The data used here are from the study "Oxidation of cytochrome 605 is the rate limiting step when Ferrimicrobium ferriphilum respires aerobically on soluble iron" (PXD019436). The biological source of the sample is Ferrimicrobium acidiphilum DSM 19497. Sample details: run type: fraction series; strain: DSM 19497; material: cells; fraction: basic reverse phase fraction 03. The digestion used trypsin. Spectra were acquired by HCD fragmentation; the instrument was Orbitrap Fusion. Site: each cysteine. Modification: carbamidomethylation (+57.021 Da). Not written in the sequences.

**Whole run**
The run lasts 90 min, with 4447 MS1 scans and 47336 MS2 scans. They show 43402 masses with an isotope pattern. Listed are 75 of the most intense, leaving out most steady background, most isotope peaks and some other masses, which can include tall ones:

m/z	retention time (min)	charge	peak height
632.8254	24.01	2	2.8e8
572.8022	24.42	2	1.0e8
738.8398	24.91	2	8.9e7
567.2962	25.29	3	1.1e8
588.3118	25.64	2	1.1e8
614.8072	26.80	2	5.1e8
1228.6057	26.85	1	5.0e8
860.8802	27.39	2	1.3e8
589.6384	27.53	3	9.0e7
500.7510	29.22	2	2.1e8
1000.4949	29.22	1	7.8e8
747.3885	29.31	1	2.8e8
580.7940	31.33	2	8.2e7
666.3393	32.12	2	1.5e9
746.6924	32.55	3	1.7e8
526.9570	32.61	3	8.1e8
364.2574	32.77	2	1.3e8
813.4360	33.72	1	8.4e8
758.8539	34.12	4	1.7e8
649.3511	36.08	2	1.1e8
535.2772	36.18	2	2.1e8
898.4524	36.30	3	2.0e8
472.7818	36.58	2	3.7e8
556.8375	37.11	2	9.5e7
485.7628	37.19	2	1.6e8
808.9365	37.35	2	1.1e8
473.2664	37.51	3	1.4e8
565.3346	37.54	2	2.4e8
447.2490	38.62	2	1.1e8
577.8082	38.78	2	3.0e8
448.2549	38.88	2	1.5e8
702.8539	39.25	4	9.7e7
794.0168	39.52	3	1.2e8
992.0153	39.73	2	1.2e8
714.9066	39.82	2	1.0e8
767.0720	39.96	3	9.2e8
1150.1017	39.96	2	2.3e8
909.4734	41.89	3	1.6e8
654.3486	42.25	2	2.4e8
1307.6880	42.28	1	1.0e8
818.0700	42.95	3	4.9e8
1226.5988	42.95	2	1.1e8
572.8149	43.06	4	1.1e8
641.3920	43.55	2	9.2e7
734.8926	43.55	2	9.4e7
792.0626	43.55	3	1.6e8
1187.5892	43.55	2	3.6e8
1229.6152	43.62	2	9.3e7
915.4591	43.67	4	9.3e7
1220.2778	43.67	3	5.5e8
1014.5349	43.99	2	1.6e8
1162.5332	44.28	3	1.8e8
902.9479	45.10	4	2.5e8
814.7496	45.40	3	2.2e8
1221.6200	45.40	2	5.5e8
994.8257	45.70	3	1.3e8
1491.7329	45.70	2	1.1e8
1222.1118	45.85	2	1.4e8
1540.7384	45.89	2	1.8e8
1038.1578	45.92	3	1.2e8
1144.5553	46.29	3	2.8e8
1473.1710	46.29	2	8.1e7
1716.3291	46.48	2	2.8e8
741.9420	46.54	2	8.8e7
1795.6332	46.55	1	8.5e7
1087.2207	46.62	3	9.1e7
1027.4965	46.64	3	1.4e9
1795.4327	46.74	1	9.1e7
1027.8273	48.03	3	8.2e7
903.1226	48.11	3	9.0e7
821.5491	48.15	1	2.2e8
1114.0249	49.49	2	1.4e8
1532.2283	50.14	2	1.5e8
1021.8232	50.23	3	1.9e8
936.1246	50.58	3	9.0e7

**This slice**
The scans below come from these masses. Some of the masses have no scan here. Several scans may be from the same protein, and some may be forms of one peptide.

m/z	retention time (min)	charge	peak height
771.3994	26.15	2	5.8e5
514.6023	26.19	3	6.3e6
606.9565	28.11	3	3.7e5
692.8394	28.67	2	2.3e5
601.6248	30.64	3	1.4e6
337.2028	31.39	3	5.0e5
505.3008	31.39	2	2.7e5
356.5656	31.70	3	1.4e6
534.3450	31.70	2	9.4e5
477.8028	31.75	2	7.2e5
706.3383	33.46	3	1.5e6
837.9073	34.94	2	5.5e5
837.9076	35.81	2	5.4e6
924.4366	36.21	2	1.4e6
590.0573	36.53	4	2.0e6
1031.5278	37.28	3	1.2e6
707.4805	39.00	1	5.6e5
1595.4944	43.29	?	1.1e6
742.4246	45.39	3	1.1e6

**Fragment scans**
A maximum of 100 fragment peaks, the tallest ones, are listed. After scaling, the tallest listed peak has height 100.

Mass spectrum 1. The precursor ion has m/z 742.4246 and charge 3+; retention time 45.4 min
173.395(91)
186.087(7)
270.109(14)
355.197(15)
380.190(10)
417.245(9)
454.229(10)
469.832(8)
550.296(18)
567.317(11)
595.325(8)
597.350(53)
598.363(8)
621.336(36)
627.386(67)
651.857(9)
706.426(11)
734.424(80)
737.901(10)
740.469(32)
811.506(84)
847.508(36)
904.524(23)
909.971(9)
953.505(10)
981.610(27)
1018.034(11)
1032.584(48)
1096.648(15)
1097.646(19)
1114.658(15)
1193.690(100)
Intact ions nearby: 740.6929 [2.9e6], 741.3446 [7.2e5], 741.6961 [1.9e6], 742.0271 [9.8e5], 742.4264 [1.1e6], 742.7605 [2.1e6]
Possible peptides: {"EHLAVALLGQPDGIALPILER": "98%"}
What each peak is:
m/z 417.245: y3 +LER
m/z 627.386: y5 +PI
m/z 740.469: y6 +L
m/z 811.506: y7 +A
m/z 981.610: y9 +GI
m/z 1096.648: y10 +D
m/z 1193.690: y11 +P
m/z 597.350: y11^2
m/z 380.190: b3 +EHL
m/z 550.296: b5 +AV
m/z 621.336: b6 +A
m/z 734.424: b7 +L
m/z 847.508: b8 +L
m/z 904.524: b9 +G
m/z 1032.584: b10 +Q
m/z 706.426: a7
m/z 186.087: internal-GQ
m/z 270.109: internal-PDG
m/z 454.229: internal-PDGIA
m/z 567.317: internal-PDGIAL
m/z 1097.646: y10 M+1

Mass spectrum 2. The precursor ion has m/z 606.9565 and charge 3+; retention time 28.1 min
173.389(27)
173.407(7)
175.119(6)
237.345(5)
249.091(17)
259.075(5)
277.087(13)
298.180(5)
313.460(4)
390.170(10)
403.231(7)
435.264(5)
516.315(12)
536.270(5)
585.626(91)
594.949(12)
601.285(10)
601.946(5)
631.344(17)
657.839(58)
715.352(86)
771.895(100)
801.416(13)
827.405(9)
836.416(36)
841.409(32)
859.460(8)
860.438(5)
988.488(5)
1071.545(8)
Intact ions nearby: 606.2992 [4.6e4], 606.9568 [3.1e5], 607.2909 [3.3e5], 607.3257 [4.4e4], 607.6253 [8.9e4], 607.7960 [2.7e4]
Possible peptides: {"M[Oxidation]EIDSRPN[Deamidated]EVDIVER": "90%"}
What each peak is:
m/z 175.119: y1 +R
m/z 403.231: y3 +VE
m/z 516.315: y4 +I
m/z 631.344: y5 +D
m/z 859.460: y7 +EV
m/z 1071.545: y9 +PN[Deamidated]
m/z 536.270: y9^2
m/z 657.839: y11^2 +SR
m/z 715.352: y12^2 +D
m/z 771.895: y13^2 +I
m/z 836.416: y14^2 +E
m/z 277.087: b2 +M[Oxidation]E
m/z 390.170: b3 +I
m/z 827.405: y14-18^2
m/z 259.075: b2-18
m/z 249.091: a2
m/z 585.626: precursor-64^3
m/z 601.285: precursor-17^3

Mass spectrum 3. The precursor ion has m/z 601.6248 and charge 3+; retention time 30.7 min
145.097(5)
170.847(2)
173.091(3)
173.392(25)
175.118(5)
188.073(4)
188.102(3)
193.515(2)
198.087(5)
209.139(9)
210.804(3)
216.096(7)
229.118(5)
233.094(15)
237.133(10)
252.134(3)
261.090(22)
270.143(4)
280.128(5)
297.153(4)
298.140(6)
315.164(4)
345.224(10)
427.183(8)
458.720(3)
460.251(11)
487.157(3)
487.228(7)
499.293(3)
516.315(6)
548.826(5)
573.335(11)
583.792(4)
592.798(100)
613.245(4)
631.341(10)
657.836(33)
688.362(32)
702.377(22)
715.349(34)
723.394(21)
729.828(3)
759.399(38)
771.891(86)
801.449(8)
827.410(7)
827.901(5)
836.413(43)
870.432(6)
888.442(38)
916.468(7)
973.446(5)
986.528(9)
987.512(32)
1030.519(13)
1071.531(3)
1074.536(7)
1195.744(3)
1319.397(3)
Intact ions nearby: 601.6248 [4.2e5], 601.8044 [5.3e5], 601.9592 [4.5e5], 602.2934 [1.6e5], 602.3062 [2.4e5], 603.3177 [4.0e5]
Relative to scan 2, this peptide measures about 16.00 Da lighter. Recurring here: that scan's y1, y4, y5, y9, y11^2, y12^2, y13^2 and y14^2. Moved by the same mass: scan 2's b2 to 261.090.
Possible peptides: {"MEIDSRPN[Deamidated]EVDIVER": "90%"}
What each peak is:
m/z 175.118: y1 +R
m/z 516.315: y4 +IVE
m/z 631.341: y5 +D
m/z 1071.531: y9
m/z 657.836: y11^2 +SR
m/z 715.349: y12^2 +D
m/z 771.891: y13^2 +I
m/z 836.413: y14^2 +E
m/z 261.090: b2 +ME
m/z 827.410: y14-18^2
m/z 827.901: y14-17^2
m/z 233.094: a2

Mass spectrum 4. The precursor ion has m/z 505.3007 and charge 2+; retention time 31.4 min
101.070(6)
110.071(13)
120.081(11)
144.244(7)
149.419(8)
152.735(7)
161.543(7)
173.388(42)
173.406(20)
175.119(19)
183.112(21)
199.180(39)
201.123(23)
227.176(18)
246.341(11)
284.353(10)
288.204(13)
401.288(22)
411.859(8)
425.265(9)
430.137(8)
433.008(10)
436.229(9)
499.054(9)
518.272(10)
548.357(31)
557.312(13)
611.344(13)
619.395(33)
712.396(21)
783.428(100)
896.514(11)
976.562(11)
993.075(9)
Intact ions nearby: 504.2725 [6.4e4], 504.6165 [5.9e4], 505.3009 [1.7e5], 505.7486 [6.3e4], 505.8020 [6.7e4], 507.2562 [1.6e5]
Possible peptides: {"LIATWHIR": "99%"}
What each peak is:
m/z 175.119: y1 +R
m/z 288.204: y2 +I
m/z 425.265: y3 +H
m/z 611.344: y4 +W
m/z 712.396: y5 +T
m/z 783.428: y6 +A
m/z 896.514: y7 +I
m/z 227.176: b2 +LI
m/z 199.180: a2
m/z 110.071: imm(H)

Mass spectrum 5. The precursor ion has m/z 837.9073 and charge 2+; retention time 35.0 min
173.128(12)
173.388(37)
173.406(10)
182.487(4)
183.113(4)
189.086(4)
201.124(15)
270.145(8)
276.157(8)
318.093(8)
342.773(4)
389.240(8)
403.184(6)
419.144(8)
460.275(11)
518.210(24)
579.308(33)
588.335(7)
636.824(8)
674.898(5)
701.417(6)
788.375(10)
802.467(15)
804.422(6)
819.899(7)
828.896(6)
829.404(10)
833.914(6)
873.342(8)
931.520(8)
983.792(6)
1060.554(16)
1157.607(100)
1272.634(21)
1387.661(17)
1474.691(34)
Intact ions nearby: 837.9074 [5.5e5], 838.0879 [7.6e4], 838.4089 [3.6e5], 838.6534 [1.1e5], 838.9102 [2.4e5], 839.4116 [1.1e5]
Possible peptides: {"VTSDN[Deamidated]PEETLQALEK": "99%"}
What each peak is:
m/z 276.157: y2 +EK
m/z 389.240: y3 +L
m/z 460.275: y4 +A
m/z 588.335: y5 +Q
m/z 701.417: y6 +L
m/z 802.467: y7 +T
m/z 931.520: y8 +E
m/z 1060.554: y9 +E
m/z 1157.607: y10 +P
m/z 579.308: y10^2
m/z 1272.634: y11 +N[Deamidated]
m/z 636.824: y11^2
m/z 1387.661: y12 +D
m/z 1474.691: y13 +S
m/z 788.375: y14^2 +T
m/z 201.124: b2 +VT
m/z 403.184: b4 +SD
m/z 518.210: b5 +N[Deamidated]
m/z 873.342: b8 +PEE
m/z 183.113: b2-18
m/z 270.145: b3-18
m/z 173.128: a2
m/z 828.896: precursor-18^2
m/z 829.404: precursor-17^2
m/z 189.086: internal-TS
m/z 318.093: internal-SDN[Deamidated]
m/z 419.144: internal-TSDN[Deamidated]

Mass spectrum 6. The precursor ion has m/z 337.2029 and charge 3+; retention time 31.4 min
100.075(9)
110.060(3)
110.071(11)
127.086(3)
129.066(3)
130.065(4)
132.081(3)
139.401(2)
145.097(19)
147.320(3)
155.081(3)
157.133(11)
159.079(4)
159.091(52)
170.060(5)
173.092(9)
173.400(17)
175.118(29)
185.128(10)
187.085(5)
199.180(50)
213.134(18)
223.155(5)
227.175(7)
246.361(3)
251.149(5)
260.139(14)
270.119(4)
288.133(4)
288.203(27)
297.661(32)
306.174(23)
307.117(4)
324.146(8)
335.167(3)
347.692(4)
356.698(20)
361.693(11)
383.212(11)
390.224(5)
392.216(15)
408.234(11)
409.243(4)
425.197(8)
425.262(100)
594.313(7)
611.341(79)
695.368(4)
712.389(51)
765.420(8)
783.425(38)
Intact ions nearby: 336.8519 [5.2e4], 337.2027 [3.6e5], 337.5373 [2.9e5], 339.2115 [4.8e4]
Same neutral mass as scan 4, at another charge and at about the same time. Shared peaks include that scan's b2, y1, y2, y3, y4, y5 and y6.
Possible peptides: {"LIATWHIR": "99%"}
What each peak is:
m/z 175.118: y1 +R
m/z 288.203: y2 +I
m/z 425.262: y3 +H
m/z 213.134: y3^2
m/z 611.341: y4 +W
m/z 306.174: y4^2
m/z 712.389: y5 +T
m/z 356.698: y5^2
m/z 783.425: y6 +A
m/z 392.216: y6^2
m/z 227.175: b2 +LI
m/z 408.234: y3-17
m/z 594.313: y4-17
m/z 297.661: y4-17^2
m/z 695.368: y5-17
m/z 347.692: y5-18^2
m/z 765.420: y6-18
m/z 383.212: y6-18^2
m/z 409.243: b7-18^2
m/z 199.180: a2
m/z 145.097: internal-AT-28
m/z 155.081: internal-AT-18
m/z 157.133: internal-IA-28
m/z 173.092: internal-AT
m/z 185.128: internal-IA
m/z 223.155: internal-HI-28
m/z 251.149: internal-HI
m/z 260.139: internal-TW-28
m/z 288.133: internal-TW
m/z 324.146: internal-WH
m/z 110.071: imm(H)
m/z 159.091: imm(W)

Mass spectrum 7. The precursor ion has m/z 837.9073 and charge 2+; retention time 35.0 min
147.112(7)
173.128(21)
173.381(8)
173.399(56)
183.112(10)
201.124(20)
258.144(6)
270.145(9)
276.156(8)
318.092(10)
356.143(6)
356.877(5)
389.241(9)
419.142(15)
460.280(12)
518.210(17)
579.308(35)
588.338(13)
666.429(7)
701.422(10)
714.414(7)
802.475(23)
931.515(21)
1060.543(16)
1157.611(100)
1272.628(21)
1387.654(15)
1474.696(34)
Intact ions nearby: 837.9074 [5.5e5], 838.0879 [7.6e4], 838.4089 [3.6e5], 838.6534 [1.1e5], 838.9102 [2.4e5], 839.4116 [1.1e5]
Same precursor as scan 5 and at about the same time. Shared peaks include that scan's y7, y8, y9, y10, y10^2, y11, y12 and y13.
Possible peptides: {"VTSDN[Deamidated]PEETLQALEK": "99%"}
What each peak is:
m/z 147.112: y1 +K
m/z 276.156: y2 +E
m/z 389.241: y3 +L
m/z 460.280: y4 +A
m/z 588.338: y5 +Q
m/z 701.422: y6 +L
m/z 802.475: y7 +T
m/z 931.515: y8 +E
m/z 1060.543: y9 +E
m/z 1157.611: y10 +P
m/z 579.308: y10^2
m/z 1272.628: y11 +N[Deamidated]
m/z 1387.654: y12 +D
m/z 1474.696: y13 +S
m/z 201.124: b2 +VT
m/z 518.210: b5 +SDN[Deamidated]
m/z 258.144: y2-18
m/z 183.112: b2-18
m/z 270.145: b3-18
m/z 173.128: a2
m/z 318.092: internal-SDN[Deamidated]
m/z 419.142: internal-TSDN[Deamidated]

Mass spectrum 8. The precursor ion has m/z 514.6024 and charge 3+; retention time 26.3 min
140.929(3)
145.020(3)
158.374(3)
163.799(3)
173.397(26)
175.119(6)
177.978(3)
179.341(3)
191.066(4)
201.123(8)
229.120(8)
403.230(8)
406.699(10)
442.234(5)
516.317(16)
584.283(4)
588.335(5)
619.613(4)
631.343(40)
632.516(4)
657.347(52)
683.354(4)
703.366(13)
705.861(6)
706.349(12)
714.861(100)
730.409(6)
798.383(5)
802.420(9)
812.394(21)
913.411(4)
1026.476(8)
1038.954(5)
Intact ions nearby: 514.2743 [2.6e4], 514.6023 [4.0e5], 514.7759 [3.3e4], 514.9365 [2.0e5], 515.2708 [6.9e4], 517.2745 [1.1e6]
Relative to scan 3, this peptide measures about 261.07 Da lighter. Shared peaks include that scan's y1, y4 and y5.
Possible peptides: {"IDSRPNEVDIVER": "99%"}
What each peak is:
m/z 175.119: y1 +R
m/z 403.230: y3 +VE
m/z 516.317: y4 +I
m/z 631.343: y5 +D
m/z 730.409: y6 +V
m/z 657.347: y11^2
m/z 714.861: y12^2 +D
m/z 229.120: b2 +ID
m/z 683.354: b6
m/z 812.394: b7 +E
m/z 406.699: b7^2
m/z 1026.476: b9 +VD
m/z 705.861: y12-18^2
m/z 706.349: y12-17^2
m/z 201.123: a2

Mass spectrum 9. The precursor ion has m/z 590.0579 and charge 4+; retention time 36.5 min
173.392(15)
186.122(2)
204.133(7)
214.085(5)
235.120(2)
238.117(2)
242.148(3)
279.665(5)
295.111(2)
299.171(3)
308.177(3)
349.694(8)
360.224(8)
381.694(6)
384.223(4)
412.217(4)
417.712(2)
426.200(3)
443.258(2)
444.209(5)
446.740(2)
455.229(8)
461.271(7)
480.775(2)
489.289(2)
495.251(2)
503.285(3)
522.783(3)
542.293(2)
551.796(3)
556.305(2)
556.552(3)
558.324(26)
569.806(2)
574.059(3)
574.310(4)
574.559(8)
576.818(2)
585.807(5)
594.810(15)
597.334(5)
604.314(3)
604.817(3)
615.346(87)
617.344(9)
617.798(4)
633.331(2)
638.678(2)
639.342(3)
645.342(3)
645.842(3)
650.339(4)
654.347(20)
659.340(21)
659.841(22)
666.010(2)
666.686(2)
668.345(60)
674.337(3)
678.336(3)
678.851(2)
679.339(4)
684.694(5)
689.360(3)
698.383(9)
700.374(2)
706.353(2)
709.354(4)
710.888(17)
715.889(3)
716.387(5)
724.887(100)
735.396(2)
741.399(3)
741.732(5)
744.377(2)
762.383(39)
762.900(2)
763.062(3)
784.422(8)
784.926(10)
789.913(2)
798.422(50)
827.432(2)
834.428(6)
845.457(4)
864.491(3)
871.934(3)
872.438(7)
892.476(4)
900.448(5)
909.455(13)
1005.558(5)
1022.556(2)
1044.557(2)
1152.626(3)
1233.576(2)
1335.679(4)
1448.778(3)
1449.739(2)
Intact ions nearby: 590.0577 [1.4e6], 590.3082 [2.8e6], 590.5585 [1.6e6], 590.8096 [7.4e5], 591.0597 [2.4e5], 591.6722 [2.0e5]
Possible peptides: {"AGLSDPHRPIGSFLFM[Oxidation]GPTGVGK": "99%"}
What each peak is:
m/z 204.133: y2 +GK
m/z 360.224: y4 +GV
m/z 461.271: y5 +T
m/z 558.324: y6 +P
m/z 279.665: y6^2
m/z 615.346: y7 +G
m/z 308.177: y7^2
m/z 762.383: y8 +M[Oxidation]
m/z 381.694: y8^2
m/z 909.455: y9 +F
m/z 455.229: y9^2
m/z 638.678: y18^3
m/z 242.148: b3 +AGL
m/z 444.209: b5 +SD
m/z 834.428: b8 +PHR
m/z 417.712: b8^2
m/z 1044.557: b10 +PI
m/z 522.783: b10^2
m/z 594.810: b12^2 +GS
m/z 1335.679: b13 +F
m/z 668.345: b13^2
m/z 1448.778: b14 +L
m/z 724.887: b14^2
m/z 798.422: b15^2 +F
m/z 871.934: b16^2 +M[Oxidation]
m/z 900.448: b17^2 +G
m/z 186.122: y2-18
m/z 443.258: y5-18
m/z 597.334: y7-18
m/z 299.171: y7-18^2
m/z 698.383: y8-64
m/z 744.377: y8-18
m/z 349.694: y8-64^2
m/z 845.457: y9-64
m/z 426.200: b5-18
m/z 542.293: b11-18^2
m/z 659.340: b13-18^2
m/z 789.913: b15-17^2
m/z 574.059: precursor-64^4
m/z 585.807: precursor-17^4
m/z 235.120: internal-PH
m/z 295.111: internal-FM[Oxidation]
m/z 412.217: internal-PTGVG
m/z 574.310: precursor-64^4 M+1
m/z 574.559: precursor-64^4 M+2
m/z 659.841: b13-18^2 M+1
m/z 872.438: b16^2 M+1

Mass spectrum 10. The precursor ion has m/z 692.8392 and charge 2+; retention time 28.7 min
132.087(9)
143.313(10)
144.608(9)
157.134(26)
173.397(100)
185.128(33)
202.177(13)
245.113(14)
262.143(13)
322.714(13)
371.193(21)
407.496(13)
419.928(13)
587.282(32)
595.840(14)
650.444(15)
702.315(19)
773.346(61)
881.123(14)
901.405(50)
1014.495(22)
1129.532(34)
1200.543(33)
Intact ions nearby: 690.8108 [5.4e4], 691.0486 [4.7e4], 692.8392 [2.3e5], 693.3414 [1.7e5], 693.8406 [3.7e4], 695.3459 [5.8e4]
Possible peptides: not identified

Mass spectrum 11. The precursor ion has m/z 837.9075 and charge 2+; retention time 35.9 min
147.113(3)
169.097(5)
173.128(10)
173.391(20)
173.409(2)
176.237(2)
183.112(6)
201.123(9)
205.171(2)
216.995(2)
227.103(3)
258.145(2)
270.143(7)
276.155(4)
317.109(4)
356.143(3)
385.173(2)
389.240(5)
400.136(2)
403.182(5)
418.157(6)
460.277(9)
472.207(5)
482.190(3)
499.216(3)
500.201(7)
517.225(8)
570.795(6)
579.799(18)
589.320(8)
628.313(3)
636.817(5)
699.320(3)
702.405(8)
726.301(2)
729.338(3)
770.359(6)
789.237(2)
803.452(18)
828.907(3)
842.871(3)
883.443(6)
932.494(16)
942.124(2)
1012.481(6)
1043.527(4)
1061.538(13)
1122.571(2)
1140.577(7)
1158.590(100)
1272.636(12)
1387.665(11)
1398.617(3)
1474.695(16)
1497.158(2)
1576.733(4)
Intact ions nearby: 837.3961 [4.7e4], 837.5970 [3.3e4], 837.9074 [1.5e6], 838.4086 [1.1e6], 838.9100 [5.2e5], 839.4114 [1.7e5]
The same precursor as scan 5. A modification may sit on another residue here, which would move the fragments between the two sites. The peaks in common include that scan's b4, y2, y3, y4, y11, y11^2, y12 and y13.
Possible peptides: {"VTSDNPEETLQ[Deamidated]ALEK": "99%"}
What each peak is:
m/z 147.113: y1 +K
m/z 276.155: y2 +E
m/z 389.240: y3 +L
m/z 460.277: y4 +A
m/z 589.320: y5 +Q[Deamidated]
m/z 702.405: y6 +L
m/z 803.452: y7 +T
m/z 932.494: y8 +E
m/z 1061.538: y9 +E
m/z 1158.590: y10 +P
m/z 579.799: y10^2
m/z 1272.636: y11 +N
m/z 636.817: y11^2
m/z 1387.665: y12 +D
m/z 1474.695: y13 +S
m/z 201.123: b2 +VT
m/z 403.182: b4 +SD
m/z 517.225: b5 +N
m/z 258.145: y2-18
m/z 1043.527: y9-18
m/z 1140.577: y10-18
m/z 570.795: y10-18^2
m/z 628.313: y11-17^2
m/z 729.338: y13-17^2
m/z 183.112: b2-18
m/z 270.143: b3-18
m/z 385.173: b4-18
m/z 499.216: b5-18
m/z 500.201: b5-17
m/z 726.301: b7-17
m/z 173.128: a2
m/z 828.907: precursor-18^2
m/z 227.103: internal-PE
m/z 317.109: internal-SDN
m/z 356.143: internal-PEE
m/z 418.157: internal-TSDN
m/z 699.320: internal-PEETLQ[Deamidated]

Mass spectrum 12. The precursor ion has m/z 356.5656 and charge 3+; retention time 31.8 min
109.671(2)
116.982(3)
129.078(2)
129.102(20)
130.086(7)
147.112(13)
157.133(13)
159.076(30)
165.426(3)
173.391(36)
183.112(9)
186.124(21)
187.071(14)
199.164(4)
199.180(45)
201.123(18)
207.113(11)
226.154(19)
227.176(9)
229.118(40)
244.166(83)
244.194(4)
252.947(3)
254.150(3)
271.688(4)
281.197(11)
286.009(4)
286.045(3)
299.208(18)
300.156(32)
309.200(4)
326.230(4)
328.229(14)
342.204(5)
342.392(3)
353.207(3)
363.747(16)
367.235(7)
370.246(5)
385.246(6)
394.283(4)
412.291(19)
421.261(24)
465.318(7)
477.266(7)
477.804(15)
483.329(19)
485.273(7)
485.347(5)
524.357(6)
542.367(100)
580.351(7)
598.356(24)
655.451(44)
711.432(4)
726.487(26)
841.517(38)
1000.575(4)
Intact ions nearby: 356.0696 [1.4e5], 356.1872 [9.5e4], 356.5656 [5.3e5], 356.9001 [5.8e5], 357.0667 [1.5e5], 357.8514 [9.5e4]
Possible peptides: {"LLDAIGKLPK": "99%"}
What each peak is:
m/z 147.112: y1 +K
m/z 244.166: y2 +P
m/z 485.347: y4 +KL
m/z 542.367: y5 +G
m/z 271.688: y5^2
m/z 655.451: y6 +I
m/z 328.229: y6^2
m/z 726.487: y7 +A
m/z 363.747: y7^2
m/z 841.517: y8 +D
m/z 421.261: y8^2
m/z 477.804: y9^2 +L
m/z 227.176: b2 +LL
m/z 342.204: b3 +D
m/z 129.102: y1-18
m/z 130.086: y1-17
m/z 226.154: y2-18
m/z 199.180: a2
m/z 159.076: internal-DA-28
m/z 186.124: internal-GK
m/z 187.071: internal-DA
m/z 201.123: internal-LD-28
m/z 229.118: internal-LD
m/z 299.208: internal-IGK
m/z 300.156: internal-LDA
m/z 370.246: internal-AIGK
m/z 412.291: internal-IGKL

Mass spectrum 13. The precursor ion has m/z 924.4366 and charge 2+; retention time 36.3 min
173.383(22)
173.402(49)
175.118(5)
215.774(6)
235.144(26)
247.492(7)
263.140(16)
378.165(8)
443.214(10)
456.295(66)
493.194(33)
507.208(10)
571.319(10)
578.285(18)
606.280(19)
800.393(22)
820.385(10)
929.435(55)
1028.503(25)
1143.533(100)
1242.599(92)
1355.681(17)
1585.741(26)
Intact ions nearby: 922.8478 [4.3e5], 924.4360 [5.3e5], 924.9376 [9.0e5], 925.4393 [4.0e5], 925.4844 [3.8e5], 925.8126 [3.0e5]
Possible peptides: {"YVDDIVDVENDDPALR": "99%"}
What each peak is:
m/z 175.118: y1 +R
m/z 456.295: y4 +PAL
m/z 571.319: y5 +D
m/z 800.393: y7 +ND
m/z 929.435: y8 +E
m/z 1028.503: y9 +V
m/z 1143.533: y10 +D
m/z 1242.599: y11 +V
m/z 1355.681: y12 +I
m/z 1585.741: y14 +DD
m/z 263.140: b2 +YV
m/z 378.165: b3 +D
m/z 493.194: b4 +D
m/z 606.280: b5 +I
m/z 820.385: b7 +VD
m/z 235.144: a2
m/z 578.285: a5
m/z 443.214: internal-VDDI

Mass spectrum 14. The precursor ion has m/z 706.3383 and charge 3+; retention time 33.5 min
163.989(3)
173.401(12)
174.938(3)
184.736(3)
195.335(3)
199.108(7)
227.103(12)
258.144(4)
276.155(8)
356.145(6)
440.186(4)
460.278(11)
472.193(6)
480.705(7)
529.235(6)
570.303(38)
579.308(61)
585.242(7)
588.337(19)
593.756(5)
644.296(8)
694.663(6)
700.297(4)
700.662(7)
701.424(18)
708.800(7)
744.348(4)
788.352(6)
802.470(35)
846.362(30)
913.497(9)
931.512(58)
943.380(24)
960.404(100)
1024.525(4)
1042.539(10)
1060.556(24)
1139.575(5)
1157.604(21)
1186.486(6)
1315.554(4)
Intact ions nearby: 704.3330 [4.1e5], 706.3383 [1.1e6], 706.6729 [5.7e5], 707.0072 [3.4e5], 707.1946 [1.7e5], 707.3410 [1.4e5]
Compared with scan 5, this peptide measures about 442.19 Da heavier. Shared peaks include that scan's y4, y5, y6, y7, y8, y9, y10 and y10^2. Moved by the same mass: scan 5's b5 to 960.404 (b9 here), b8 to 1315.554 (b12 here).
Possible peptides: {"GDN[Deamidated]RVTSDNPEETLQALEK": "90%"}
What each peak is:
m/z 276.155: y2 +EK
m/z 460.278: y4 +AL
m/z 588.337: y5 +Q
m/z 701.424: y6 +L
m/z 802.470: y7 +T
m/z 931.512: y8 +E
m/z 1060.556: y9 +E
m/z 1157.604: y10 +P
m/z 579.308: y10^2
m/z 644.296: b6
m/z 846.362: b8 +SD
m/z 960.404: b9 +N
m/z 480.705: b9^2
m/z 529.235: b10^2 +P
m/z 593.756: b11^2 +E
m/z 1315.554: b12 +E
m/z 708.800: b13^2 +T
m/z 258.144: y2-18
m/z 913.497: y8-18
m/z 1042.539: y9-18
m/z 570.303: y10-18^2
m/z 943.380: b9-17
m/z 472.193: b9-17^2
m/z 585.242: b11-17^2
m/z 700.662: precursor-17^3
m/z 199.108: internal-PE-28
m/z 227.103: internal-PE
m/z 356.145: internal-PEE

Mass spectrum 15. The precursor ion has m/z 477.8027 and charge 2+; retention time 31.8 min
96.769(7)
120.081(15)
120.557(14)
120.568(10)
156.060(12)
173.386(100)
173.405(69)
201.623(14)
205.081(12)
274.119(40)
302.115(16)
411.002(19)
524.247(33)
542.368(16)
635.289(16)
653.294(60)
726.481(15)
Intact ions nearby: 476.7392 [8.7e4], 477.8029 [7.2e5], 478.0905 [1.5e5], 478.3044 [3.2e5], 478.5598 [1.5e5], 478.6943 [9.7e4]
Possible peptides: {"LDAIGKLPK": "65%"}
What each peak is:
m/z 542.368: y5
m/z 726.481: y7 +AI

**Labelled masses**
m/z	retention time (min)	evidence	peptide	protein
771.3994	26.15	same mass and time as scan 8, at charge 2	IDSRPNEVDIVER	clpB
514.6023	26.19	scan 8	IDSRPNEVDIVER	clpB
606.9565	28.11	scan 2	M[Oxidation]EIDSRPN[Deamidated]EVDIVER	clpB
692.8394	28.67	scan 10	unknown	-
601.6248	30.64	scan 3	MEIDSRPN[Deamidated]EVDIVER	clpB
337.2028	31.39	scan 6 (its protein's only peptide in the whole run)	LIATWHIR	SIR2-like domain-containing protein (A0A0D8FS11) (rests on one peptide)
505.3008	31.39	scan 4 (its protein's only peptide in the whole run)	LIATWHIR	SIR2-like domain-containing protein (A0A0D8FS11) (rests on one peptide)
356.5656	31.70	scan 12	LLDAIGKLPK	clpB
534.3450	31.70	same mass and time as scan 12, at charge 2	LLDAIGKLPK	clpB
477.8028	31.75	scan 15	LDAIGKLPK (uncertain)	clpB, if the peptide is right
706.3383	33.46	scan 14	GDN[Deamidated]RVTSDNPEETLQALEK	clpB
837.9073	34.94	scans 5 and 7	VTSDN[Deamidated]PEETLQALEK	clpB
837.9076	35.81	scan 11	VTSDNPEETLQ[Deamidated]ALEK	clpB
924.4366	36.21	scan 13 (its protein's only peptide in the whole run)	YVDDIVDVENDDPALR	crtB (rests on one peptide)
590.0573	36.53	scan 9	AGLSDPHRPIGSFLFM[Oxidation]GPTGVGK	clpB
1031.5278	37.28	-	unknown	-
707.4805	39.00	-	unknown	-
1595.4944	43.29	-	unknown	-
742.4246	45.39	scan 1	EHLAVALLGQPDGIALPILER	clpB

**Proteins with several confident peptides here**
- Scans 1, 2, 3, 5, 7, 8, 9, 11, 12 and 14: 7 peptides of Chaperone protein ClpB (clpB, A0A0D8FVV8). These scans cover residues 32-52, 64-73, 133-151, 391-405 and 580-602 of its 826 residues. Scan 15 may belong here too.